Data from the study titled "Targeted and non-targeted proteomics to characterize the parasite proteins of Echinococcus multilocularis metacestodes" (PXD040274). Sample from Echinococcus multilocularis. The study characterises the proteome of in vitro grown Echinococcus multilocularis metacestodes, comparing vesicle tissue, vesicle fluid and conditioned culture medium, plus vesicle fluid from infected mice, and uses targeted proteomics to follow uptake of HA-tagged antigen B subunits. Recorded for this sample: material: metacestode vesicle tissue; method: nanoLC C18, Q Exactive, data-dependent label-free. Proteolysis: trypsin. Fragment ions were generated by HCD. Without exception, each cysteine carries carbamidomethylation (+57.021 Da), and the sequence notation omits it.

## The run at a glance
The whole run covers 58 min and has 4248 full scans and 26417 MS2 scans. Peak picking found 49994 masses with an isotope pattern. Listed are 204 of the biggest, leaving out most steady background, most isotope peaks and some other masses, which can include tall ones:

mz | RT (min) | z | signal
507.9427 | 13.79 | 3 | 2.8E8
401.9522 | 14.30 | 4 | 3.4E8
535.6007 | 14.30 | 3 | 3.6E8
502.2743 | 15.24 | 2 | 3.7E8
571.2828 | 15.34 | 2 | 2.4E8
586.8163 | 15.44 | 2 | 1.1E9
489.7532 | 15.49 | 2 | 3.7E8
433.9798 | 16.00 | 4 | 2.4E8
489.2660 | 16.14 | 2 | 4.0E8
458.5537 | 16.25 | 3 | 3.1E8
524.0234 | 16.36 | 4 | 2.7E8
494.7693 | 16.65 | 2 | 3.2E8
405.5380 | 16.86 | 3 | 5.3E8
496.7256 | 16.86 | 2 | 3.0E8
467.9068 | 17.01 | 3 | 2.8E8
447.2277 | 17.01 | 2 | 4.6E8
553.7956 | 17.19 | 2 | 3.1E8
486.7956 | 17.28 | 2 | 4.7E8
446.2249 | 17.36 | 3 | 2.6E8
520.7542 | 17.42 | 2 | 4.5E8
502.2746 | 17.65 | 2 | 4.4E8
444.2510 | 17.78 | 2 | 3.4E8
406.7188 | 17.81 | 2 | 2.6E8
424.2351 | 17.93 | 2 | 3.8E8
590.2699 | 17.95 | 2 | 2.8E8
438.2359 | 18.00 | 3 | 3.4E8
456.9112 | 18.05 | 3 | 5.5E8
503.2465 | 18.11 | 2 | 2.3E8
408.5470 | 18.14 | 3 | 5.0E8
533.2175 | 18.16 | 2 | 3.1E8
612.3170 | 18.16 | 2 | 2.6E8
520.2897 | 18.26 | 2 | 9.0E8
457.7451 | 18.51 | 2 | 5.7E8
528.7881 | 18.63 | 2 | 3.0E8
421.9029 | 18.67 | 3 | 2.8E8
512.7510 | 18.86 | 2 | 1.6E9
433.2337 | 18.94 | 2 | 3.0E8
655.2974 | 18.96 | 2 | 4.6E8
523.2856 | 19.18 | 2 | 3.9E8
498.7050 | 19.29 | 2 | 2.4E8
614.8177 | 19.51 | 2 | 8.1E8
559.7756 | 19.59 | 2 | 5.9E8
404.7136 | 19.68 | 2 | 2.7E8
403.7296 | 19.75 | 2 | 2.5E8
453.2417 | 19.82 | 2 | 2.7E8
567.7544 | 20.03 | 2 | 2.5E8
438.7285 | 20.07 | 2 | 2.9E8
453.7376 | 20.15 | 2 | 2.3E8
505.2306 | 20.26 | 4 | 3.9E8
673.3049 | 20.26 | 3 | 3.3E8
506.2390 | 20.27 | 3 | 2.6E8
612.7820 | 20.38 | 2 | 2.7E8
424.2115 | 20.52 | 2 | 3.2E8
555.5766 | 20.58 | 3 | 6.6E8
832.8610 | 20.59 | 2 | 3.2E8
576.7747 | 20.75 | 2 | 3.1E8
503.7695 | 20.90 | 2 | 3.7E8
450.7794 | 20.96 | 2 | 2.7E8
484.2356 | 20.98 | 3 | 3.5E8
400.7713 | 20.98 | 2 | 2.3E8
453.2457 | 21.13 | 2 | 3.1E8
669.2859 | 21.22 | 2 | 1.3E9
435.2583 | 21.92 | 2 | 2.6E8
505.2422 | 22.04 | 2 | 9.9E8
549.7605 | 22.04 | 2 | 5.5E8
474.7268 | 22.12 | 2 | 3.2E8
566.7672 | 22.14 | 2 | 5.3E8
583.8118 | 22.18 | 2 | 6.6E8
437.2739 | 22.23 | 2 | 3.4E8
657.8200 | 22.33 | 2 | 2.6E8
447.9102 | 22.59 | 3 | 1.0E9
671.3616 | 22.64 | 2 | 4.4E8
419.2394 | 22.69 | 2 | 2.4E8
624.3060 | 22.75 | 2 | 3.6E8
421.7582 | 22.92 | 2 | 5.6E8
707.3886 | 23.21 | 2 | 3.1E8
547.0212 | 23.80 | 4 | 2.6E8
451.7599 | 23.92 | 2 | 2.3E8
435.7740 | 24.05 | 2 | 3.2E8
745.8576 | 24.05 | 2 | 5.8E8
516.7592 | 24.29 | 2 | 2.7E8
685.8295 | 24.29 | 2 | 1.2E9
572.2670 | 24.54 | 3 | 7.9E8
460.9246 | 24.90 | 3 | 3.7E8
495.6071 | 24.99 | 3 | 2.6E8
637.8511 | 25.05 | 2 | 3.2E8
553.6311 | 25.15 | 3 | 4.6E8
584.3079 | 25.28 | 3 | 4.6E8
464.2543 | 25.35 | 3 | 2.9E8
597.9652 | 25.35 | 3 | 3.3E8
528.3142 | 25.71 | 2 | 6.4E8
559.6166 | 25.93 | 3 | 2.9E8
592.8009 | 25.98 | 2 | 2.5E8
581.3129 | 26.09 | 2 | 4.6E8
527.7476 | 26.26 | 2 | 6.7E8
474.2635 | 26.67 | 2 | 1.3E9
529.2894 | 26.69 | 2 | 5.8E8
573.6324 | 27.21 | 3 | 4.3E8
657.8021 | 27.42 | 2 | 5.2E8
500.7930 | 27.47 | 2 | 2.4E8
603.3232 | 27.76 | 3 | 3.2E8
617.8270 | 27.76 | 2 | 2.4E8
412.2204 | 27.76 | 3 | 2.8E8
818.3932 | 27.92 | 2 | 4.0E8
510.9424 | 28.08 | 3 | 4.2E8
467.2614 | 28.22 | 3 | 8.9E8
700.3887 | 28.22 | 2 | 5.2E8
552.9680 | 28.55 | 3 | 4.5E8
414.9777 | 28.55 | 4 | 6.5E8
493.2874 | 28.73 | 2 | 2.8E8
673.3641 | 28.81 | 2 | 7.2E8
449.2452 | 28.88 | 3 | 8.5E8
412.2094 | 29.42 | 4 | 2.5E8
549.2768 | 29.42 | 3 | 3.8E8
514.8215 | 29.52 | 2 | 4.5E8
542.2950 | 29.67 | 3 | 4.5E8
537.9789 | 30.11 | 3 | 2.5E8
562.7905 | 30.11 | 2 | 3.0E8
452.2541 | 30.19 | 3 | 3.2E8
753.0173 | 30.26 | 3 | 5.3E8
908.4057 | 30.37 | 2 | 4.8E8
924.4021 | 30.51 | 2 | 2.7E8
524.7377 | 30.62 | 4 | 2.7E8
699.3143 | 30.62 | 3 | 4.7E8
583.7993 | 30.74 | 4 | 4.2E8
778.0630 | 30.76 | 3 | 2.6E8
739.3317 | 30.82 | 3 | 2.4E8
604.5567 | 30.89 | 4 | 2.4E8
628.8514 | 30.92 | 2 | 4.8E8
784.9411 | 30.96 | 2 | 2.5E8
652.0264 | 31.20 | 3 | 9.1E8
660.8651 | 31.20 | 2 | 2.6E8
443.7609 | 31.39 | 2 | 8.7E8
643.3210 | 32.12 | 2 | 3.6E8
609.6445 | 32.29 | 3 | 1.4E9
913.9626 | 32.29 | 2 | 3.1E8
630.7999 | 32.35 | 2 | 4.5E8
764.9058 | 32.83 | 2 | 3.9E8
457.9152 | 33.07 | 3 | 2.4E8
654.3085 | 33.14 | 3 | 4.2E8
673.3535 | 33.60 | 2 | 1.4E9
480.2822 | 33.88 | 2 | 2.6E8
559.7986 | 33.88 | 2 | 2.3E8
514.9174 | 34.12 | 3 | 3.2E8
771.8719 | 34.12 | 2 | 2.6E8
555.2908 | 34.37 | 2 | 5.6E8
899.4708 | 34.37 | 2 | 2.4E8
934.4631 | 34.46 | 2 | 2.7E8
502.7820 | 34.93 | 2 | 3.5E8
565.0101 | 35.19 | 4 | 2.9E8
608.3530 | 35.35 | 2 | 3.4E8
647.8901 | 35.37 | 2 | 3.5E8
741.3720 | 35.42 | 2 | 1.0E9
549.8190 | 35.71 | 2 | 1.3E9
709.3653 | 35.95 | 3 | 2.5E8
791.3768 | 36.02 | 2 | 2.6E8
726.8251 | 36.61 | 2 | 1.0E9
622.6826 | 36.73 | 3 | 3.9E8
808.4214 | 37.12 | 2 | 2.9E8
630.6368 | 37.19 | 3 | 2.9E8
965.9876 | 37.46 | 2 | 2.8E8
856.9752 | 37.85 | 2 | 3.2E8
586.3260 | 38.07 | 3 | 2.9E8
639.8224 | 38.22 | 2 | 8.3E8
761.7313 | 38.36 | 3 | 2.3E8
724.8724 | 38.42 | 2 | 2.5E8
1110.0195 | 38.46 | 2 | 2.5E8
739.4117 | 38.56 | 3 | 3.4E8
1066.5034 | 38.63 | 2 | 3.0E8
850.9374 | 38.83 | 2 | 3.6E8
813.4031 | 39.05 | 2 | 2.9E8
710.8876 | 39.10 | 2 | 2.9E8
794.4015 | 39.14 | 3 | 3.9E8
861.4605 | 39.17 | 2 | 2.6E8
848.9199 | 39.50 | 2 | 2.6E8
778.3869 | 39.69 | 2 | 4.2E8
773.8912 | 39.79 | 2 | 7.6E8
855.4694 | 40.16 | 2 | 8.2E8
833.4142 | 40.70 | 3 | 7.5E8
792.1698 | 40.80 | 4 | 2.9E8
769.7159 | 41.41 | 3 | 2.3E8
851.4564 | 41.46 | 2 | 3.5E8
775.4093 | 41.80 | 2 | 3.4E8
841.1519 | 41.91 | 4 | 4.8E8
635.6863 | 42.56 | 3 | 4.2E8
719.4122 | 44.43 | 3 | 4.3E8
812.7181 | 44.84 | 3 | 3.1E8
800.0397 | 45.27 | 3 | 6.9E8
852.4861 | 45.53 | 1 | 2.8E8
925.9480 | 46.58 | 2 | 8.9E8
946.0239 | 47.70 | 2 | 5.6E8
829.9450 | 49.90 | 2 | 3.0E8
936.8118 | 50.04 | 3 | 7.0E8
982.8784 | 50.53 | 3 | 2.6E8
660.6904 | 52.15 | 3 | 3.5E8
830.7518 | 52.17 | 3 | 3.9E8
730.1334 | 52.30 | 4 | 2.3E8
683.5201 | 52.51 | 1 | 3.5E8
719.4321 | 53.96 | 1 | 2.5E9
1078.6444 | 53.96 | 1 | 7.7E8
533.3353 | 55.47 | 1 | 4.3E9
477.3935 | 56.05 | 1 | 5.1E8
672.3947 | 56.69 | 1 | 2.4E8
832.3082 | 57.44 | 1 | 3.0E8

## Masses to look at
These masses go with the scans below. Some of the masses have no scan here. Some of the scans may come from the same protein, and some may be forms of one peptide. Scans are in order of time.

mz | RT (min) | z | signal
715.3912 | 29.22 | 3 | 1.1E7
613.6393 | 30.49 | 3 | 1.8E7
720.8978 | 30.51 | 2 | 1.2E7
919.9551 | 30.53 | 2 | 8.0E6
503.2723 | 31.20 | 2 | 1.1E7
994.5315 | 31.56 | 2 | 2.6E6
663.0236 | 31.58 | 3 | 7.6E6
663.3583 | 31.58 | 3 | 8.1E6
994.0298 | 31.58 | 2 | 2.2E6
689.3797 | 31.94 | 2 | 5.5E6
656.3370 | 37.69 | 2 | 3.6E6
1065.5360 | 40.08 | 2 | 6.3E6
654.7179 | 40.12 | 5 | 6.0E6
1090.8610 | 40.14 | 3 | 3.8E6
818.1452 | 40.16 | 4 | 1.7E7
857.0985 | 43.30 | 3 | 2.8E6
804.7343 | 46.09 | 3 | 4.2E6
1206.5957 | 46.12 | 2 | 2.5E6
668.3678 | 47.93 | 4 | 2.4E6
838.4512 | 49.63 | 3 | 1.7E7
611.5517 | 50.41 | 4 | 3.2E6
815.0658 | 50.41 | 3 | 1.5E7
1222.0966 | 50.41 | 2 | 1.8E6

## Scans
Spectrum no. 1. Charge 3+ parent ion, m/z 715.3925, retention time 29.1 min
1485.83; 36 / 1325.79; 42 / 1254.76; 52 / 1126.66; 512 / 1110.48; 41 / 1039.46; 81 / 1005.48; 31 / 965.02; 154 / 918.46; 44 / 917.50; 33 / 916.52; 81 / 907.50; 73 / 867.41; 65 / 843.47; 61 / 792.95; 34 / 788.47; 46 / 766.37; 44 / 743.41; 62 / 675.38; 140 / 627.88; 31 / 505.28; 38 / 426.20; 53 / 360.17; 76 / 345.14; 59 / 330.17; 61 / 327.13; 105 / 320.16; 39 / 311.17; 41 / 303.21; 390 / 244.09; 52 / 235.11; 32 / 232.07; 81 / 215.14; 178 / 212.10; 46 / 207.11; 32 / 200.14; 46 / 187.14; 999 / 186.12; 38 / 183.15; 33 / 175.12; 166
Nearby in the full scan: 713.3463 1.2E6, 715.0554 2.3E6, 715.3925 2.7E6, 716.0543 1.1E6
Suggested sequence: TLDGATVCAKPLGAIGISDKR picked at isotope +1 [99%]
Protein: Fascin 2 (EmuJ_000181100, A0A087W040)
Peaks accounted for:
1485.83; 36 (y14) / 1325.79; 42 (y13) / 1254.76; 52 (y12) / 1126.66; 512 (y11) / 1110.48; 41 (unassigned) / 1039.46; 81 (unassigned) / 1005.48; 31 (unassigned) / 965.02; 154 (y19(2+)) / 918.46; 44 (unassigned) / 917.50; 33 (unassigned) / 916.52; 81 (y9) / 907.50; 73 (y18(2+)) / 867.41; 65 (unassigned) / 843.47; 61 (y16(2+)) / 792.95; 34 (y15(2+)) / 788.47; 46 (y7) / 766.37; 44 (unassigned) / 743.41; 62 (y14(2+)) / 675.38; 140 (y6) / 627.88; 31 (y12(2+)) / 505.28; 38 (y4) / 426.20; 53 (unassigned) / 360.17; 76 (internal CAK) / 345.14; 59 (internal DGAT) / 330.17; 61 (b3) / 327.13; 105 (unassigned) / 320.16; 39 (unassigned) / 311.17; 41 (unassigned) / 303.21; 390 (y2) / 244.09; 52 (internal DGA) / 235.11; 32 (unassigned) / 232.07; 81 (internal CA) / 215.14; 178 (b2) / 212.10; 46 (unassigned) / 207.11; 32 (unassigned) / 200.14; 46 (internal AK) / 187.14; 999 (a2) / 186.12; 38 (unassigned) / 183.15; 33 (unassigned) / 175.12; 166 (y1)

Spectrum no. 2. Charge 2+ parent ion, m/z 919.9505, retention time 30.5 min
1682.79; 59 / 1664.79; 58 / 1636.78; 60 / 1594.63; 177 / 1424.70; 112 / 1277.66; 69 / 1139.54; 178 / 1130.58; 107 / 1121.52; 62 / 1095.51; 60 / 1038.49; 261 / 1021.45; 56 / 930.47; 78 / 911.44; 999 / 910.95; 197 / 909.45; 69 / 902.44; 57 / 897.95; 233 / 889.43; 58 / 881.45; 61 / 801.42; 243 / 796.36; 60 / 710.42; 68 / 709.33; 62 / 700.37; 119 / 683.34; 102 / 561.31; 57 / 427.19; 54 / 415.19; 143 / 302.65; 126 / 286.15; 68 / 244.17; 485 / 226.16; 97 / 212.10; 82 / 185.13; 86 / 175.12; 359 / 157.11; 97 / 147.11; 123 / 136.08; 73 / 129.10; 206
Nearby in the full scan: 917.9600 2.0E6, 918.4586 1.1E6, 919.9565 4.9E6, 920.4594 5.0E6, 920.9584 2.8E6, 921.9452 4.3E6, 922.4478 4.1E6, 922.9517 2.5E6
Suggested sequence: REEFFSIETPSNQVR [90%]
Protein: Fascin 2 (EmuJ_000181100, A0A087W040)
Peaks accounted for:
1682.79; 59 (y14) / 1664.79; 58 (b14) / 1636.78; 60 (unassigned) / 1594.63; 177 (unassigned) / 1424.70; 112 (y12) / 1277.66; 69 (y11) / 1139.54; 178 (b9) / 1130.58; 107 (y10) / 1121.52; 62 (b9-H2O) / 1095.51; 60 (unassigned) / 1038.49; 261 (b8) / 1021.45; 56 (b8-NH3) / 930.47; 78 (y8) / 911.44; 999 (prec-NH3(2+)) / 910.95; 197 (prec-H2O(2+)) / 909.45; 69 (b7) / 902.44; 57 (unassigned) / 897.95; 233 (unassigned) / 889.43; 58 (unassigned) / 881.45; 61 (a7) / 801.42; 243 (y7) / 796.36; 60 (b6) / 710.42; 68 (unassigned) / 709.33; 62 (b5) / 700.37; 119 (y6) / 683.34; 102 (y6-NH3) / 561.31; 57 (unassigned) / 427.19; 54 (internal PSNQ) / 415.19; 143 (b3) / 302.65; 126 (unassigned) / 286.15; 68 (b2) / 244.17; 485 (unassigned) / 226.16; 97 (unassigned) / 212.10; 82 (unassigned) / 185.13; 86 (unassigned) / 175.12; 359 (y1) / 157.11; 97 (y1-H2O) / 147.11; 123 (unassigned) / 136.08; 73 (unassigned) / 129.10; 206 (unassigned)

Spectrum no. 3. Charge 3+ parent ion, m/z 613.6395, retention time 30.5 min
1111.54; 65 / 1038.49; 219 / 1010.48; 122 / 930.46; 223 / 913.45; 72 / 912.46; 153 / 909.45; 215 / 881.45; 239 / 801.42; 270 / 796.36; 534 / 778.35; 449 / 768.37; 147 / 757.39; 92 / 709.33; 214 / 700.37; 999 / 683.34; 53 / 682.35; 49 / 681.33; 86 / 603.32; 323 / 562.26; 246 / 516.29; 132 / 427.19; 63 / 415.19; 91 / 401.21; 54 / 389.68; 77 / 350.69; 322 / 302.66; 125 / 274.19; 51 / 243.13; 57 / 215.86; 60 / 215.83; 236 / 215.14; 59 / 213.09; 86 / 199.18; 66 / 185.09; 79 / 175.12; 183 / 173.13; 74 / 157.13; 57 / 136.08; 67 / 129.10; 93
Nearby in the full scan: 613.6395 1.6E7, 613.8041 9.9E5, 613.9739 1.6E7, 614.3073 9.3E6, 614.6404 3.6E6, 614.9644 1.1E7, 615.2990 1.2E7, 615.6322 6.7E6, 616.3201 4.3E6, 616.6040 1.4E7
Same neutral mass as scan 2, at another charge and at about the same time. The peaks in common include that scan's b5, b6, b7, b8, y1, y6, y7 and y8.
Suggested sequence: REEFFSIETPSNQVR [99%]
Protein: Fascin 2 (EmuJ_000181100, A0A087W040)
Peaks accounted for:
1111.54; 65 (unassigned) / 1038.49; 219 (b8) / 1010.48; 122 (unassigned) / 930.46; 223 (y8) / 913.45; 72 (unassigned) / 912.46; 153 (y8-H2O) / 909.45; 215 (b7) / 881.45; 239 (a7) / 801.42; 270 (y7) / 796.36; 534 (b6) / 778.35; 449 (b6-H2O) / 768.37; 147 (a6) / 757.39; 92 (unassigned) / 709.33; 214 (b5) / 700.37; 999 (y6) / 683.34; 53 (y6-NH3) / 682.35; 49 (unassigned) / 681.33; 86 (a5) / 603.32; 323 (y5) / 562.26; 246 (b4) / 516.29; 132 (y4) / 427.19; 63 (internal PSNQ) / 415.19; 91 (b3) / 401.21; 54 (y7(2+)) / 389.68; 77 (b6-H2O(2+)) / 350.69; 322 (y6(2+)) / 302.66; 125 (unassigned) / 274.19; 51 (y2) / 243.13; 57 (internal IE) / 215.86; 60 (unassigned) / 215.83; 236 (unassigned) / 215.14; 59 (internal IE-CO) / 213.09; 86 (unassigned) / 199.18; 66 (unassigned) / 185.09; 79 (internal PS) / 175.12; 183 (y1) / 173.13; 74 (unassigned) / 157.13; 57 (unassigned) / 136.08; 67 (unassigned) / 129.10; 93 (unassigned)

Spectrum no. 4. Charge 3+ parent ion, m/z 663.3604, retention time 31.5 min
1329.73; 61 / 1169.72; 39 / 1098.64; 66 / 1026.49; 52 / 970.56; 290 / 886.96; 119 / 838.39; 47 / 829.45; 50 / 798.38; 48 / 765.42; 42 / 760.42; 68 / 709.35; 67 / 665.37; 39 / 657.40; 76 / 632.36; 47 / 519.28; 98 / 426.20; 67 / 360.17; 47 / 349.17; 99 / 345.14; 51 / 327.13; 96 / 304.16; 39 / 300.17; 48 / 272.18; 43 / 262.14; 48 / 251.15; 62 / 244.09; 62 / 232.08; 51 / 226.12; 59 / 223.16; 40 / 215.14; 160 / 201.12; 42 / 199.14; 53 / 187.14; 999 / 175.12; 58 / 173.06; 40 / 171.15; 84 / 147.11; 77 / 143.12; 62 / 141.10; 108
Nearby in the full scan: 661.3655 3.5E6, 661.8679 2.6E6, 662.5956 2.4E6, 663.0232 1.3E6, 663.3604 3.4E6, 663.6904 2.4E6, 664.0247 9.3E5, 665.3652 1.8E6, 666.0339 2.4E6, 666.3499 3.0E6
Suggested sequence: TLDGATVCAKPLGAIGISDK picked at isotope +1 [99%]
Protein: Fascin 2 (EmuJ_000181100, A0A087W040)
Peaks accounted for:
1329.73; 61 (y13) / 1169.72; 39 (unassigned) / 1098.64; 66 (y11) / 1026.49; 52 (unassigned) / 970.56; 290 (y10) / 886.96; 119 (y18(2+)) / 838.39; 47 (unassigned) / 829.45; 50 (y17(2+)) / 798.38; 48 (unassigned) / 765.42; 42 (y15(2+)) / 760.42; 68 (y8) / 709.35; 67 (unassigned) / 665.37; 39 (y13(2+)) / 657.40; 76 (unassigned) / 632.36; 47 (y6) / 519.28; 98 (y5) / 426.20; 67 (unassigned) / 360.17; 47 (internal CAK) / 349.17; 99 (y3) / 345.14; 51 (internal DGAT) / 327.13; 96 (unassigned) / 304.16; 39 (unassigned) / 300.17; 48 (unassigned) / 272.18; 43 (unassigned) / 262.14; 48 (y2) / 251.15; 62 (unassigned) / 244.09; 62 (internal DGA) / 232.08; 51 (internal CA) / 226.12; 59 (unassigned) / 223.16; 40 (unassigned) / 215.14; 160 (b2) / 201.12; 42 (internal TV) / 199.14; 53 (unassigned) / 187.14; 999 (a2) / 175.12; 58 (unassigned) / 173.06; 40 (internal DG) / 171.15; 84 (unassigned) / 147.11; 77 (y1) / 143.12; 62 (unassigned) / 141.10; 108 (unassigned)

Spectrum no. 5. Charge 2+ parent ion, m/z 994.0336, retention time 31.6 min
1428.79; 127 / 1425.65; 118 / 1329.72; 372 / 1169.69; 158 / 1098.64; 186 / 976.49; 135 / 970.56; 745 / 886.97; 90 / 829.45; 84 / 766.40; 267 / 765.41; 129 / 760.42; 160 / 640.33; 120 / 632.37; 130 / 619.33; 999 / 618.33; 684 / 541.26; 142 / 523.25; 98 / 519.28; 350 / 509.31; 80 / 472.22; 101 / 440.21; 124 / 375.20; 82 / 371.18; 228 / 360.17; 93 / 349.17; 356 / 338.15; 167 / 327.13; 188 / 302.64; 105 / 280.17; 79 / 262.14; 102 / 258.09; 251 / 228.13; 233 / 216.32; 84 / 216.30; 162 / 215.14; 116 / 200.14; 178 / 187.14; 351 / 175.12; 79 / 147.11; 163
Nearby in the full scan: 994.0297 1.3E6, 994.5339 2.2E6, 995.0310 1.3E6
Suggested sequence: TLDGATVCAKPLGAIGISDK [99%]
Protein: Fascin 2 (EmuJ_000181100, A0A087W040)
Peaks accounted for:
1428.79; 127 (y14) / 1425.65; 118 (unassigned) / 1329.72; 372 (y13) / 1169.69; 158 (y12) / 1098.64; 186 (y11) / 976.49; 135 (unassigned) / 970.56; 745 (y10) / 886.97; 90 (y18(2+)) / 829.45; 84 (y17(2+)) / 766.40; 267 (unassigned) / 765.41; 129 (y15(2+)) / 760.42; 160 (y8) / 640.33; 120 (b7-H2O) / 632.37; 130 (y6) / 619.33; 999 (unassigned) / 618.33; 684 (unassigned) / 541.26; 142 (b6-H2O) / 523.25; 98 (unassigned) / 519.28; 350 (y5) / 509.31; 80 (internal PLGAIG) / 472.22; 101 (unassigned) / 440.21; 124 (b5-H2O) / 375.20; 82 (unassigned) / 371.18; 228 (unassigned) / 360.17; 93 (internal CAK) / 349.17; 356 (y3) / 338.15; 167 (unassigned) / 327.13; 188 (unassigned) / 302.64; 105 (unassigned) / 280.17; 79 (unassigned) / 262.14; 102 (y2) / 258.09; 251 (unassigned) / 228.13; 233 (unassigned) / 216.32; 84 (unassigned) / 216.30; 162 (unassigned) / 215.14; 116 (b2) / 200.14; 178 (internal AK) / 187.14; 351 (a2) / 175.12; 79 (unassigned) / 147.11; 163 (y1)

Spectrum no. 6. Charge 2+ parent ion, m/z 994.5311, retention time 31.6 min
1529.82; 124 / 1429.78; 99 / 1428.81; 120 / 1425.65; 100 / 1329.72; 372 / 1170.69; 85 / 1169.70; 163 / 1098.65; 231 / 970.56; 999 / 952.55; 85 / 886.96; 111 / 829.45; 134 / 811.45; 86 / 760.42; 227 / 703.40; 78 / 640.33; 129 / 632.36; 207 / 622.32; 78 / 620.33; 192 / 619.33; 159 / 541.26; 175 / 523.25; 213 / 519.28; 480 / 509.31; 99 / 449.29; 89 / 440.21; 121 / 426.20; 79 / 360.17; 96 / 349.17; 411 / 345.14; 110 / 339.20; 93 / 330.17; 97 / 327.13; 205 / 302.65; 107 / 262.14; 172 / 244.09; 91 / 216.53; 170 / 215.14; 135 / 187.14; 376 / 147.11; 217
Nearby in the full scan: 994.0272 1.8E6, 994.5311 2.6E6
Suggested sequence: TLDGATVCAKPLGAIGISDK picked at isotope +1 [99%]
Protein: Fascin 2 (EmuJ_000181100, A0A087W040)
Peaks accounted for:
1529.82; 124 (y15) / 1429.78; 99 (unassigned) / 1428.81; 120 (y14) / 1425.65; 100 (unassigned) / 1329.72; 372 (y13) / 1170.69; 85 (unassigned) / 1169.70; 163 (y12) / 1098.65; 231 (y11) / 970.56; 999 (y10) / 952.55; 85 (y10-H2O) / 886.96; 111 (y18(2+)) / 829.45; 134 (y17(2+)) / 811.45; 86 (unassigned) / 760.42; 227 (y8) / 703.40; 78 (y7) / 640.33; 129 (b7-H2O) / 632.36; 207 (y6) / 622.32; 78 (unassigned) / 620.33; 192 (unassigned) / 619.33; 159 (unassigned) / 541.26; 175 (b6-H2O) / 523.25; 213 (unassigned) / 519.28; 480 (y5) / 509.31; 99 (internal PLGAIG) / 449.29; 89 (unassigned) / 440.21; 121 (b5-H2O) / 426.20; 79 (unassigned) / 360.17; 96 (internal CAK) / 349.17; 411 (y3) / 345.14; 110 (internal DGAT) / 339.20; 93 (internal PLGA) / 330.17; 97 (b3) / 327.13; 205 (unassigned) / 302.65; 107 (unassigned) / 262.14; 172 (y2) / 244.09; 91 (internal DGA) / 216.53; 170 (unassigned) / 215.14; 135 (b2) / 187.14; 376 (a2) / 147.11; 217 (y1)

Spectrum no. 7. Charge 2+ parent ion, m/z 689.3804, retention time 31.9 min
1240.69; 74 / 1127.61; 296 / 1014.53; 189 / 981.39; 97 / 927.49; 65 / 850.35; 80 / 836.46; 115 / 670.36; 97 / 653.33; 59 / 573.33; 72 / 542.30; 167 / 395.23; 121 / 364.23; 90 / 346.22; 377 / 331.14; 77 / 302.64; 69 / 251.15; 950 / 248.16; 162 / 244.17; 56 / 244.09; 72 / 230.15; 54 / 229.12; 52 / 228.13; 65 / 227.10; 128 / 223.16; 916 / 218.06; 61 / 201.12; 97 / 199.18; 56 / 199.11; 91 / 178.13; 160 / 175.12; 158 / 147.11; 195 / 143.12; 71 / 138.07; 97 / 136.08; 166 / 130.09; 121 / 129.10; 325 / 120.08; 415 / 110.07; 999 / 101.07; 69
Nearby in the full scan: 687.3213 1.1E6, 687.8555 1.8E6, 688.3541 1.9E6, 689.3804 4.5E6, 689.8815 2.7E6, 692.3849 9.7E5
Suggested sequence: HLISGTVQFFTK [99%]
Protein: Fascin 2 (EmuJ_000181100, A0A087W040)
Peaks accounted for:
1240.69; 74 (y11) / 1127.61; 296 (y10) / 1014.53; 189 (y9) / 981.39; 97 (unassigned) / 927.49; 65 (y8) / 850.35; 80 (unassigned) / 836.46; 115 (b8) / 670.36; 97 (y5) / 653.33; 59 (y5-NH3) / 573.33; 72 (unassigned) / 542.30; 167 (y4) / 395.23; 121 (y3) / 364.23; 90 (b3) / 346.22; 377 (b3-H2O) / 331.14; 77 (unassigned) / 302.64; 69 (unassigned) / 251.15; 950 (b2) / 248.16; 162 (y2) / 244.17; 56 (unassigned) / 244.09; 72 (unassigned) / 230.15; 54 (y2-H2O) / 229.12; 52 (unassigned) / 228.13; 65 (internal VQ) / 227.10; 128 (unassigned) / 223.16; 916 (a2) / 218.06; 61 (unassigned) / 201.12; 97 (internal IS) / 199.18; 56 (unassigned) / 199.11; 91 (unassigned) / 178.13; 160 (unassigned) / 175.12; 158 (unassigned) / 147.11; 195 (y1) / 143.12; 71 (unassigned) / 138.07; 97 (unassigned) / 136.08; 166 (unassigned) / 130.09; 121 (y1-NH3) / 129.10; 325 (y1-H2O) / 120.08; 415 (imm. F) / 110.07; 999 (imm. H) / 101.07; 69 (imm. Q)

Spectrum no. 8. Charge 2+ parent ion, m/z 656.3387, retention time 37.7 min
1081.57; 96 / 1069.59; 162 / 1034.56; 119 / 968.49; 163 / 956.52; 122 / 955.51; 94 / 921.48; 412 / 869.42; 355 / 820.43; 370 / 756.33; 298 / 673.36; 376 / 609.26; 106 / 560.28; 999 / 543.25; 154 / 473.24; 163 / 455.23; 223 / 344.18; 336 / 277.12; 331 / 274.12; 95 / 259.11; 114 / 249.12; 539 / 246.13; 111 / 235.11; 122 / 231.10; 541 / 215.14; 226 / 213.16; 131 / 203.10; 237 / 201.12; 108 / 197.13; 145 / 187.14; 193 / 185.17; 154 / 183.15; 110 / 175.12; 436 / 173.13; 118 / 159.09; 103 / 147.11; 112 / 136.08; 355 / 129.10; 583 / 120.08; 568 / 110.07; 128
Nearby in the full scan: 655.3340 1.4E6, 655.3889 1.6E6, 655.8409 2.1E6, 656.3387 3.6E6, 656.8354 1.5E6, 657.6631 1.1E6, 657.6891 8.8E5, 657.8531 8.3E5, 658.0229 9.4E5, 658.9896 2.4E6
Suggested sequence: TELVIFMTSDR [90%]
Protein: Fascin 2 (EmuJ_000181100, A0A087W040)
Peaks accounted for:
1081.57; 96 (y9) / 1069.59; 162 (unassigned) / 1034.56; 119 (unassigned) / 968.49; 163 (y8) / 956.52; 122 (unassigned) / 955.51; 94 (unassigned) / 921.48; 412 (unassigned) / 869.42; 355 (y7) / 820.43; 370 (unassigned) / 756.33; 298 (y6) / 673.36; 376 (unassigned) / 609.26; 106 (y5) / 560.28; 999 (unassigned) / 543.25; 154 (unassigned) / 473.24; 163 (unassigned) / 455.23; 223 (unassigned) / 344.18; 336 (b3) / 277.12; 331 (unassigned) / 274.12; 95 (unassigned) / 259.11; 114 (unassigned) / 249.12; 539 (unassigned) / 246.13; 111 (unassigned) / 235.11; 122 (unassigned) / 231.10; 541 (b2) / 215.14; 226 (unassigned) / 213.16; 131 (unassigned) / 203.10; 237 (a2) / 201.12; 108 (unassigned) / 197.13; 145 (unassigned) / 187.14; 193 (unassigned) / 185.17; 154 (unassigned) / 183.15; 110 (unassigned) / 175.12; 436 (y1) / 173.13; 118 (unassigned) / 159.09; 103 (unassigned) / 147.11; 112 (unassigned) / 136.08; 355 (unassigned) / 129.10; 583 (unassigned) / 120.08; 568 (imm. F) / 110.07; 128 (unassigned)
Apparently also in the isolation window: EFLTFLPSSNR, 2+, precursor 655.84. Ions: b2 277.12, y5 560.28, y6 673.36, y7 820.43, y8 921.48, y9 1034.56

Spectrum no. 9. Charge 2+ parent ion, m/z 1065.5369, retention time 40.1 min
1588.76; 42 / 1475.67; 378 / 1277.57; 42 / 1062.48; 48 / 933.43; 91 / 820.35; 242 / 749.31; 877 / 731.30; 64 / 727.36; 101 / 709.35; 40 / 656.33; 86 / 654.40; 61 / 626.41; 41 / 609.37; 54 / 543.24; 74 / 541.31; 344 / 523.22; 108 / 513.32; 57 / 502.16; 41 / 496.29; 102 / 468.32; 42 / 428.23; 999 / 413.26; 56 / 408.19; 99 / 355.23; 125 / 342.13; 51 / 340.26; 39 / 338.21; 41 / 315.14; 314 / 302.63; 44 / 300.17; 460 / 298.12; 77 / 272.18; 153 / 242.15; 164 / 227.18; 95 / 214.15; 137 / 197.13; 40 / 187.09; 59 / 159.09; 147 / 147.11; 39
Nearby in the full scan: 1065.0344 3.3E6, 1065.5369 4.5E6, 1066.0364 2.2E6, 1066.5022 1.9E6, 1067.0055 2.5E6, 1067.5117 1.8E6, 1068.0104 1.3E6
Suggested sequence: LWQILPTGSAELAPEDCTK picked at isotope +1 [99%]
Protein: Fascin 2 (EmuJ_000181100, A0A087W040)
Peaks accounted for:
1588.76; 42 (y15) / 1475.67; 378 (y14) / 1277.57; 42 (y12) / 1062.48; 48 (y9) / 933.43; 91 (y8) / 820.35; 242 (y7) / 749.31; 877 (y6) / 731.30; 64 (y6-H2O) / 727.36; 101 (unassigned) / 709.35; 40 (unassigned) / 656.33; 86 (unassigned) / 654.40; 61 (b5) / 626.41; 41 (unassigned) / 609.37; 54 (unassigned) / 543.24; 74 (internal PTGSAE) / 541.31; 344 (b4) / 523.22; 108 (y4) / 513.32; 57 (a4) / 502.16; 41 (unassigned) / 496.29; 102 (unassigned) / 468.32; 42 (unassigned) / 428.23; 999 (b3) / 413.26; 56 (unassigned) / 408.19; 99 (y3) / 355.23; 125 (internal QIL) / 342.13; 51 (internal PED) / 340.26; 39 (unassigned) / 338.21; 41 (unassigned) / 315.14; 314 (internal WQ) / 302.63; 44 (unassigned) / 300.17; 460 (b2) / 298.12; 77 (unassigned) / 272.18; 153 (a2) / 242.15; 164 (internal QI) / 227.18; 95 (internal IL) / 214.15; 137 (internal QI-CO) / 197.13; 40 (unassigned) / 187.09; 59 (unassigned) / 159.09; 147 (imm. W) / 147.11; 39 (y1)

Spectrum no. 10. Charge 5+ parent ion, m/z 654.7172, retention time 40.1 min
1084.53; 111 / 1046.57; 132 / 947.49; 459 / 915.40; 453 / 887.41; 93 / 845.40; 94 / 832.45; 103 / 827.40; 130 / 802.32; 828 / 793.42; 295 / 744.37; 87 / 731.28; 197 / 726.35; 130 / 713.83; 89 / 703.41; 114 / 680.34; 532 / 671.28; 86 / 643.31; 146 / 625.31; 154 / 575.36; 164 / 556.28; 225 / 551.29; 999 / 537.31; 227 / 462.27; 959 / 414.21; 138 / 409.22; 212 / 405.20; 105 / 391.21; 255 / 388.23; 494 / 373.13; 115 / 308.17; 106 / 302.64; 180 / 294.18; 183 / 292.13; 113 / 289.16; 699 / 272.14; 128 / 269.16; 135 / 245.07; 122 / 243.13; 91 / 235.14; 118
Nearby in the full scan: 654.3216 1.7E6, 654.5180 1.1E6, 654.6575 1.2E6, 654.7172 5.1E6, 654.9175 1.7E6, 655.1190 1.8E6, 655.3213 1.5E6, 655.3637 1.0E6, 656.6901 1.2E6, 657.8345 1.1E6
Suggested sequence: HGLTFSTTMEELEDHKNTLYQLEYVGGR picked at isotope +1 [85%] / HGLTFSTTMEELEDHKN(+0.98)TLYQLEYVGGR [5%]
Deamidation and a 13C precursor both add about 1 Da.
Protein: Fascin 2 (EmuJ_000181100, A0A087W040)
Peaks accounted for (top candidate):
1084.53; 111 (y9) / 1046.57; 132 (unassigned) / 947.49; 459 (unassigned) / 915.40; 453 (unassigned) / 887.41; 93 (unassigned) / 845.40; 94 (b8) / 832.45; 103 (unassigned) / 827.40; 130 (b8-H2O) / 802.32; 828 (unassigned) / 793.42; 295 (y7) / 744.37; 87 (b7) / 731.28; 197 (unassigned) / 726.35; 130 (b7-H2O) / 713.83; 89 (unassigned) / 703.41; 114 (unassigned) / 680.34; 532 (y6) / 671.28; 86 (unassigned) / 643.31; 146 (b6) / 625.31; 154 (b6-H2O) / 575.36; 164 (unassigned) / 556.28; 225 (b5) / 551.29; 999 (y5) / 537.31; 227 (unassigned) / 462.27; 959 (unassigned) / 414.21; 138 (b8-H2O(2+)) / 409.22; 212 (b4) / 405.20; 105 (unassigned) / 391.21; 255 (b4-H2O) / 388.23; 494 (y4) / 373.13; 115 (unassigned) / 308.17; 106 (b3) / 302.64; 180 (unassigned) / 294.18; 183 (unassigned) / 292.13; 113 (internal YQ) / 289.16; 699 (y3) / 272.14; 128 (y3-NH3) / 269.16; 135 (unassigned) / 245.07; 122 (internal ED) / 243.13; 91 (internal EL) / 235.14; 118 (unassigned)

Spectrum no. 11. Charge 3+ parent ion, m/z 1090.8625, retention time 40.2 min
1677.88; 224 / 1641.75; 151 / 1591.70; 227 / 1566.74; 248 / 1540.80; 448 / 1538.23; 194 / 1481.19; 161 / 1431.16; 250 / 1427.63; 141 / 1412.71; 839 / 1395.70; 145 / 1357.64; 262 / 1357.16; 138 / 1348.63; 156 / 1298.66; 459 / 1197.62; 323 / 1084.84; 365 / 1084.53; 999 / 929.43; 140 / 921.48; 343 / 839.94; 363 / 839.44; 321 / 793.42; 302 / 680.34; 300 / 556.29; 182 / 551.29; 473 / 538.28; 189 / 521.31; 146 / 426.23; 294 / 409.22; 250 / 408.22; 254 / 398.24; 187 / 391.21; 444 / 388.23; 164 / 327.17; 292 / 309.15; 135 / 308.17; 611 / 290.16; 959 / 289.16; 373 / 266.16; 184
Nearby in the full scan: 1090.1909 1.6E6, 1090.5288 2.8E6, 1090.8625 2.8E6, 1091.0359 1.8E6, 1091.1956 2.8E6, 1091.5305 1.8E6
Suggested sequence: HGLTFSTTMEELEDHKNTLYQLEYVGGR picked at isotope +2 [99%]
Protein: Fascin 2 (EmuJ_000181100, A0A087W040)
Peaks accounted for:
1677.88; 224 (y14) / 1641.75; 151 (unassigned) / 1591.70; 227 (b14) / 1566.74; 248 (unassigned) / 1540.80; 448 (y13) / 1538.23; 194 (unassigned) / 1481.19; 161 (y25(2+)) / 1431.16; 250 (unassigned) / 1427.63; 141 (unassigned) / 1412.71; 839 (y12) / 1395.70; 145 (y12-NH3) / 1357.64; 262 (unassigned) / 1357.16; 138 (y23(2+)) / 1348.63; 156 (y23-NH3(2+)) / 1298.66; 459 (y11) / 1197.62; 323 (y10) / 1084.84; 365 (unassigned) / 1084.53; 999 (y9) / 929.43; 140 (unassigned) / 921.48; 343 (y8) / 839.94; 363 (y14(2+)+i) / 839.44; 321 (y14(2+)) / 793.42; 302 (y7) / 680.34; 300 (y6) / 556.29; 182 (b5) / 551.29; 473 (y5) / 538.28; 189 (b5-H2O) / 521.31; 146 (unassigned) / 426.23; 294 (unassigned) / 409.22; 250 (b4) / 408.22; 254 (unassigned) / 398.24; 187 (unassigned) / 391.21; 444 (b4-H2O) / 388.23; 164 (y4) / 327.17; 292 (unassigned) / 309.15; 135 (unassigned) / 308.17; 611 (b3) / 290.16; 959 (b3-H2O) / 289.16; 373 (y3) / 266.16; 184 (internal HK)

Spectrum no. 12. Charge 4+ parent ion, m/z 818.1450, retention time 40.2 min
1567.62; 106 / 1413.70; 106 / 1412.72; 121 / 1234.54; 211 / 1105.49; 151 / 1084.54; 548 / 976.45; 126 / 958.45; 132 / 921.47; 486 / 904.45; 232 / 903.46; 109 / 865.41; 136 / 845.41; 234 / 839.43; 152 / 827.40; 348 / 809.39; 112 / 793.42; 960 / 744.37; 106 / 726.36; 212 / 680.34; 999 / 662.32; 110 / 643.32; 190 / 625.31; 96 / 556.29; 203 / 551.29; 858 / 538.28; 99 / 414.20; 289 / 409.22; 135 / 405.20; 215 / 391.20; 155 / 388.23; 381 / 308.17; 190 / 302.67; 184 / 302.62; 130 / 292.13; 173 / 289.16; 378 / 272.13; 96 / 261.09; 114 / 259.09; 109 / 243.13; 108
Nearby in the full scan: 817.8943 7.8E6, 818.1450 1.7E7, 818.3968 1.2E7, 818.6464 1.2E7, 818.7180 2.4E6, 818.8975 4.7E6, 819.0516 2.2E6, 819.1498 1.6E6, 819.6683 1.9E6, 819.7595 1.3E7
Suggested sequence: HGLTFSTTMEELEDHKNTLYQLEYVGGR picked at isotope +1 [98%]
Protein: Fascin 2 (EmuJ_000181100, A0A087W040)
Peaks accounted for:
1567.62; 106 (unassigned) / 1413.70; 106 (unassigned) / 1412.72; 121 (y12) / 1234.54; 211 (b11) / 1105.49; 151 (b10) / 1084.54; 548 (y9) / 976.45; 126 (b9) / 958.45; 132 (b9-H2O) / 921.47; 486 (y8) / 904.45; 232 (y8-NH3) / 903.46; 109 (y8-H2O) / 865.41; 136 (unassigned) / 845.41; 234 (b8) / 839.43; 152 (y14(2+)) / 827.40; 348 (b8-H2O) / 809.39; 112 (unassigned) / 793.42; 960 (y7) / 744.37; 106 (b7) / 726.36; 212 (b7-H2O) / 680.34; 999 (y6) / 662.32; 110 (y6-H2O) / 643.32; 190 (b6) / 625.31; 96 (b6-H2O) / 556.29; 203 (b5) / 551.29; 858 (y5) / 538.28; 99 (b5-H2O) / 414.20; 289 (b8-H2O(2+)) / 409.22; 135 (b4) / 405.20; 215 (unassigned) / 391.20; 155 (b4-H2O) / 388.23; 381 (y4) / 308.17; 190 (b3) / 302.67; 184 (unassigned) / 302.62; 130 (unassigned) / 292.13; 173 (internal YQ) / 289.16; 378 (y3) / 272.13; 96 (y3-NH3) / 261.09; 114 (internal ME) / 259.09; 109 (internal EE) / 243.13; 108 (internal EL)

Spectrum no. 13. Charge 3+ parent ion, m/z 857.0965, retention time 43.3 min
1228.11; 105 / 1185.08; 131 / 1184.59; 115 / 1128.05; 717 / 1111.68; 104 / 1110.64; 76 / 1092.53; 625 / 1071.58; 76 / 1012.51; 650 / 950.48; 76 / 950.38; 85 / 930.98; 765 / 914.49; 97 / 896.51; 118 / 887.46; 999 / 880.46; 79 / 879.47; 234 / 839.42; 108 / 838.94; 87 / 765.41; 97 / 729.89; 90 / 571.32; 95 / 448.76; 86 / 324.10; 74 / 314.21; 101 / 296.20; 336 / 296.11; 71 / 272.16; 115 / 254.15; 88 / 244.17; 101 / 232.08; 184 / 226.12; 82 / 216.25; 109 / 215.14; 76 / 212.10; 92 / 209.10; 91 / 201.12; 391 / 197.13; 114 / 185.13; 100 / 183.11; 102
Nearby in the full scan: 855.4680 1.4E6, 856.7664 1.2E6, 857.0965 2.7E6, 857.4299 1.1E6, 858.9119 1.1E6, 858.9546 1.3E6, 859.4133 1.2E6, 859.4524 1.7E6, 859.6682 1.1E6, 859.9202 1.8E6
Suggested sequence: ISIACYSPFACAFLAPAAGAPTRR picked at isotope +1 [90%]
Protein: Fascin 2 (EmuJ_000181100, A0A087W040)
Peaks accounted for:
1228.11; 105 (y23(2+)) / 1185.08; 131 (unassigned) / 1184.59; 115 (y22(2+)) / 1128.05; 717 (y21(2+)) / 1111.68; 104 (unassigned) / 1110.64; 76 (unassigned) / 1092.53; 625 (y20(2+)) / 1071.58; 76 (unassigned) / 1012.51; 650 (y19(2+)) / 950.48; 76 (unassigned) / 950.38; 85 (unassigned) / 930.98; 765 (y18(2+)) / 914.49; 97 (unassigned) / 896.51; 118 (y9) / 887.46; 999 (y17(2+)) / 880.46; 79 (unassigned) / 879.47; 234 (y9-NH3) / 839.42; 108 (unassigned) / 838.94; 87 (y16(2+)) / 765.41; 97 (y15(2+)) / 729.89; 90 (y14(2+)) / 571.32; 95 (unassigned) / 448.76; 86 (y9(2+)) / 324.10; 74 (internal CY) / 314.21; 101 (b3) / 296.20; 336 (b3-H2O) / 296.11; 71 (internal CY-CO) / 272.16; 115 (internal SIA) / 254.15; 88 (internal SIA-H2O) / 244.17; 101 (unassigned) / 232.08; 184 (internal AC) / 226.12; 82 (internal GAP) / 216.25; 109 (unassigned) / 215.14; 76 (unassigned) / 212.10; 92 (unassigned) / 209.10; 91 (unassigned) / 201.12; 391 (b2) / 197.13; 114 (unassigned) / 185.13; 100 (internal IA) / 183.11; 102 (b2-H2O)

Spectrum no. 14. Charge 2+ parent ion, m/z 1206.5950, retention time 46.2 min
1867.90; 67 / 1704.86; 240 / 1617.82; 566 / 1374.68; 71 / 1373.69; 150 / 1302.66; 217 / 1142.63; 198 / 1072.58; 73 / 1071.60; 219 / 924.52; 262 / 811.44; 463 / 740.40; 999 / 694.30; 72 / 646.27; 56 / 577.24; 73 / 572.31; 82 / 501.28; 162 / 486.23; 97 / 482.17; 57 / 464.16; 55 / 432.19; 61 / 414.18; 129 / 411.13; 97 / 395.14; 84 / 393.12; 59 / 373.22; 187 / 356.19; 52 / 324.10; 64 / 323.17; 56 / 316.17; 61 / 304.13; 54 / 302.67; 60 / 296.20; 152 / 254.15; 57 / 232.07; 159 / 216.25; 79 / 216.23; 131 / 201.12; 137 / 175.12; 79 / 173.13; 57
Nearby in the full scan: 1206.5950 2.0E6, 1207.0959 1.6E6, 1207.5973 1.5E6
Suggested sequence: ISIACYSPFACAFLAPAAGAPTR [99%]
Protein: Fascin 2 (EmuJ_000181100, A0A087W040)
Peaks accounted for:
1867.90; 67 (y18) / 1704.86; 240 (y17) / 1617.82; 566 (y16) / 1374.68; 71 (unassigned) / 1373.69; 150 (y14) / 1302.66; 217 (y13) / 1142.63; 198 (y12) / 1072.58; 73 (unassigned) / 1071.60; 219 (y11) / 924.52; 262 (y10) / 811.44; 463 (y9) / 740.40; 999 (y8) / 694.30; 72 (internal PFACAF) / 646.27; 56 (unassigned) / 577.24; 73 (unassigned) / 572.31; 82 (y6) / 501.28; 162 (y5) / 486.23; 97 (unassigned) / 482.17; 57 (internal ACYS) / 464.16; 55 (unassigned) / 432.19; 61 (internal SIAC) / 414.18; 129 (unassigned) / 411.13; 97 (internal CYS) / 395.14; 84 (internal ACY) / 393.12; 59 (internal CYS-H2O) / 373.22; 187 (y3) / 356.19; 52 (y3-NH3) / 324.10; 64 (internal CY) / 323.17; 56 (unassigned) / 316.17; 61 (internal PFA) / 304.13; 54 (unassigned) / 302.67; 60 (unassigned) / 296.20; 152 (b3-H2O) / 254.15; 57 (unassigned) / 232.07; 159 (internal AC) / 216.25; 79 (unassigned) / 216.23; 131 (unassigned) / 201.12; 137 (b2) / 175.12; 79 (y1) / 173.13; 57 (a2)

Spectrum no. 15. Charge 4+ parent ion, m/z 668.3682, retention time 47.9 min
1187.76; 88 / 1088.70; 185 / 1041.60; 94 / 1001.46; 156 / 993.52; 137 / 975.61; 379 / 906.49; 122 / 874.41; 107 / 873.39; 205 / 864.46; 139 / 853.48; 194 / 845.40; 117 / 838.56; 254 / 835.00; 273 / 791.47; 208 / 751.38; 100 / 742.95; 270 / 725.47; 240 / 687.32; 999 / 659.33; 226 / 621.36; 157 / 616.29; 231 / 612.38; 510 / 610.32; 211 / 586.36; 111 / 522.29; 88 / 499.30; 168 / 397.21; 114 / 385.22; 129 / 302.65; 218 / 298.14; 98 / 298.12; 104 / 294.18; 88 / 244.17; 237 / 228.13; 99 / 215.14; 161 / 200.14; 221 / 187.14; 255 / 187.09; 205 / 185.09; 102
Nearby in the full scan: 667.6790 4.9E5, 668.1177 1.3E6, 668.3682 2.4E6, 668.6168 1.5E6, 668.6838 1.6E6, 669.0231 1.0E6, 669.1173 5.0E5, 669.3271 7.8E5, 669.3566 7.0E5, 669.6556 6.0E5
Suggested sequence: RIDCAAWQPSPAEVLHLLPLINR picked at isotope +1 [99%]
Protein: Fascin 2 (EmuJ_000181100, A0A087W040)
Peaks accounted for:
1187.76; 88 (y10) / 1088.70; 185 (y9) / 1041.60; 94 (unassigned) / 1001.46; 156 (b8) / 993.52; 137 (unassigned) / 975.61; 379 (y8) / 906.49; 122 (unassigned) / 874.41; 107 (unassigned) / 873.39; 205 (b7) / 864.46; 139 (unassigned) / 853.48; 194 (unassigned) / 845.40; 117 (a7) / 838.56; 254 (y7) / 835.00; 273 (y15(2+)) / 791.47; 208 (unassigned) / 751.38; 100 (unassigned) / 742.95; 270 (y13(2+)) / 725.47; 240 (y6) / 687.32; 999 (b6) / 659.33; 226 (a6) / 621.36; 157 (unassigned) / 616.29; 231 (b5) / 612.38; 510 (y5) / 610.32; 211 (unassigned) / 586.36; 111 (unassigned) / 522.29; 88 (unassigned) / 499.30; 168 (unassigned) / 397.21; 114 (internal PAEV) / 385.22; 129 (b3) / 302.65; 218 (unassigned) / 298.14; 98 (internal PAE) / 298.12; 104 (unassigned) / 294.18; 88 (unassigned) / 244.17; 237 (unassigned) / 228.13; 99 (internal IN) / 215.14; 161 (unassigned) / 200.14; 221 (internal IN-CO) / 187.14; 255 (unassigned) / 187.09; 205 (unassigned) / 185.09; 102 (internal PS)

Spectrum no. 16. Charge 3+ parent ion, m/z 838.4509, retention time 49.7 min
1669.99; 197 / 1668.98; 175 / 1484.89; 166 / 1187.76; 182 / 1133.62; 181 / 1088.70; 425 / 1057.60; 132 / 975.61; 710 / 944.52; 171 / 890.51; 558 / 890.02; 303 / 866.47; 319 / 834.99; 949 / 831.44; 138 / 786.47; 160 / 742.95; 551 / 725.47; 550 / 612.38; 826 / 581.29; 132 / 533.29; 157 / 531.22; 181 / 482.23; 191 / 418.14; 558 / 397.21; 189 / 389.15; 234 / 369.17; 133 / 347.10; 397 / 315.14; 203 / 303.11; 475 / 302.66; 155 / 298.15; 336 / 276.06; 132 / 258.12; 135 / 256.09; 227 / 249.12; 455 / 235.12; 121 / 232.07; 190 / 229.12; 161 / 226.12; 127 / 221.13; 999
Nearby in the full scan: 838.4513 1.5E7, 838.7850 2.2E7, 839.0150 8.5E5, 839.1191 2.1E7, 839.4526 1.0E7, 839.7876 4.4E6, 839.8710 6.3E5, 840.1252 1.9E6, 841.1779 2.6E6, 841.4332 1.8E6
Suggested sequence: IDCAAWQPSPAEVLHLLPLINR [99%]
Protein: Fascin 2 (EmuJ_000181100, A0A087W040)
Peaks accounted for:
1669.99; 197 (y15+i) / 1668.98; 175 (y15) / 1484.89; 166 (y13) / 1187.76; 182 (y10) / 1133.62; 181 (unassigned) / 1088.70; 425 (y9) / 1057.60; 132 (unassigned) / 975.61; 710 (y8) / 944.52; 171 (unassigned) / 890.51; 558 (y16-NH3(2+)) / 890.02; 303 (y16-H2O(2+)) / 866.47; 319 (unassigned) / 834.99; 949 (y15(2+)) / 831.44; 138 (unassigned) / 786.47; 160 (y14(2+)) / 742.95; 551 (y13(2+)) / 725.47; 550 (y6) / 612.38; 826 (y5) / 581.29; 132 (internal PSPAEV) / 533.29; 157 (unassigned) / 531.22; 181 (b5) / 482.23; 191 (internal PSPAE) / 418.14; 558 (internal DCAA) / 397.21; 189 (internal PAEV) / 389.15; 234 (b3) / 369.17; 133 (unassigned) / 347.10; 397 (internal DCA) / 315.14; 203 (internal WQ) / 303.11; 475 (internal CAA) / 302.66; 155 (unassigned) / 298.15; 336 (unassigned) / 276.06; 132 (internal DC) / 258.12; 135 (internal AW) / 256.09; 227 (unassigned) / 249.12; 455 (unassigned) / 235.12; 121 (unassigned) / 232.07; 190 (internal CA) / 229.12; 161 (b2) / 226.12; 127 (internal QP) / 221.13; 999 (unassigned)

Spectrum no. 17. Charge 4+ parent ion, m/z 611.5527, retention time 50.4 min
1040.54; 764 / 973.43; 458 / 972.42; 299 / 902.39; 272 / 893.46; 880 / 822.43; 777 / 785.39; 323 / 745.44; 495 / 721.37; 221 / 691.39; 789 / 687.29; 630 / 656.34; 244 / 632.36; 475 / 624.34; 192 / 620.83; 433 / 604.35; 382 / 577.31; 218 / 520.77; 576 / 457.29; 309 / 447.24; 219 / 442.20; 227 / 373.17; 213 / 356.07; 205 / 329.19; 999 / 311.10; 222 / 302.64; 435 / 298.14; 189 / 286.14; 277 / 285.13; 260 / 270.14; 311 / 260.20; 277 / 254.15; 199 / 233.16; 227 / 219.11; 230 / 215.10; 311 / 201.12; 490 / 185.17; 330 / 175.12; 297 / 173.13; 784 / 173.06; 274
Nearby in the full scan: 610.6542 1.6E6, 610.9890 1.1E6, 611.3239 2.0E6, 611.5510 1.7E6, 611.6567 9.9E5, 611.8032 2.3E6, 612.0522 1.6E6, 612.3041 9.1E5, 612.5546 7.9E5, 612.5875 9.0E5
Suggested sequence: GDSSLVDSIEEASLFAMSFKPGR [99%]
Protein: Fascin 2 (EmuJ_000181100, A0A087W040)
Peaks accounted for:
1040.54; 764 (y9) / 973.43; 458 (unassigned) / 972.42; 299 (unassigned) / 902.39; 272 (unassigned) / 893.46; 880 (y8) / 822.43; 777 (y7) / 785.39; 323 (y14(2+)) / 745.44; 495 (unassigned) / 721.37; 221 (unassigned) / 691.39; 789 (y6) / 687.29; 630 (unassigned) / 656.34; 244 (y12(2+)) / 632.36; 475 (unassigned) / 624.34; 192 (unassigned) / 620.83; 433 (y11(2+)) / 604.35; 382 (y5) / 577.31; 218 (y10(2+)) / 520.77; 576 (y9(2+)) / 457.29; 309 (y4) / 447.24; 219 (y8(2+)) / 442.20; 227 (b5-H2O) / 373.17; 213 (unassigned) / 356.07; 205 (unassigned) / 329.19; 999 (y3) / 311.10; 222 (unassigned) / 302.64; 435 (unassigned) / 298.14; 189 (unassigned) / 286.14; 277 (unassigned) / 285.13; 260 (unassigned) / 270.14; 311 (unassigned) / 260.20; 277 (unassigned) / 254.15; 199 (unassigned) / 233.16; 227 (unassigned) / 219.11; 230 (internal FA) / 215.10; 311 (internal VD) / 201.12; 490 (internal SL) / 185.17; 330 (unassigned) / 175.12; 297 (y1) / 173.13; 784 (internal SL-CO) / 173.06; 274 (b2)
Apparently also in the isolation window: HFAEMAVDAILSVADIK, 3+, precursor 610.65. Ions: y2 260.20, b2 285.13, y6 632.36, b6 687.29, y7 745.44, b9 972.42

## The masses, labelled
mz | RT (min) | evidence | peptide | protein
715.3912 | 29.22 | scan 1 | TLDGATVCAKPLGAIGISDKR picked at isotope +1 | Fascin 2 (A0A087W040)
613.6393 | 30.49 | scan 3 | REEFFSIETPSNQVR | Fascin 2 (A0A087W040)
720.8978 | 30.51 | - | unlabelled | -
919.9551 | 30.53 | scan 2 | REEFFSIETPSNQVR | Fascin 2 (A0A087W040)
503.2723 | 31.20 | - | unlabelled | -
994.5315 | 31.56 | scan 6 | TLDGATVCAKPLGAIGISDK picked at isotope +1 | Fascin 2 (A0A087W040)
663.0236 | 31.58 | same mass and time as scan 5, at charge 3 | TLDGATVCAKPLGAIGISDK | Fascin 2 (A0A087W040)
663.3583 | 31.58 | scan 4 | TLDGATVCAKPLGAIGISDK picked at isotope +1 | Fascin 2 (A0A087W040)
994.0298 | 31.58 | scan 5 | TLDGATVCAKPLGAIGISDK | Fascin 2 (A0A087W040)
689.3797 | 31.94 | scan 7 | HLISGTVQFFTK | Fascin 2 (A0A087W040)
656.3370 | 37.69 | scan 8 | TELVIFMTSDR | Fascin 2 (A0A087W040)
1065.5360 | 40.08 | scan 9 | LWQILPTGSAELAPEDCTK picked at isotope +1 | Fascin 2 (A0A087W040)
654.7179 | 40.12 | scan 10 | HGLTFSTTMEELEDHKNTLYQLEYVGGR picked at isotope +1 | Fascin 2 (A0A087W040)
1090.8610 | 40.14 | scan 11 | HGLTFSTTMEELEDHKNTLYQLEYVGGR picked at isotope +2 | Fascin 2 (A0A087W040)
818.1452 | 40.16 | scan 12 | HGLTFSTTMEELEDHKNTLYQLEYVGGR picked at isotope +1 | Fascin 2 (A0A087W040)
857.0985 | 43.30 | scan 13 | ISIACYSPFACAFLAPAAGAPTRR picked at isotope +1 | Fascin 2 (A0A087W040)
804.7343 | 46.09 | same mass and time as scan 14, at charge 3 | ISIACYSPFACAFLAPAAGAPTR | Fascin 2 (A0A087W040)
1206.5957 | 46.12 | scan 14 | ISIACYSPFACAFLAPAAGAPTR | Fascin 2 (A0A087W040)
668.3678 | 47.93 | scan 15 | RIDCAAWQPSPAEVLHLLPLINR picked at isotope +1 | Fascin 2 (A0A087W040)
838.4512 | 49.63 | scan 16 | IDCAAWQPSPAEVLHLLPLINR | Fascin 2 (A0A087W040)
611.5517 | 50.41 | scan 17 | GDSSLVDSIEEASLFAMSFKPGR | Fascin 2 (A0A087W040)
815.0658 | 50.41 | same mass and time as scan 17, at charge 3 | GDSSLVDSIEEASLFAMSFKPGR | Fascin 2 (A0A087W040)
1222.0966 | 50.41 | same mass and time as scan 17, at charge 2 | GDSSLVDSIEEASLFAMSFKPGR | Fascin 2 (A0A087W040)

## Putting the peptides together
- Scans 1, 2, 3, 4, 5, 6, 7, 8, 9, 10, 11, 12, 13, 14, 15, 16 and 17: 12 peptides of Fascin 2 (EmuJ_000181100, A0A087W040). These scans cover residues 220-242, 275-289, 302-329, 378-396, 435-501, 524-535 and 575-585 of its 697 residues.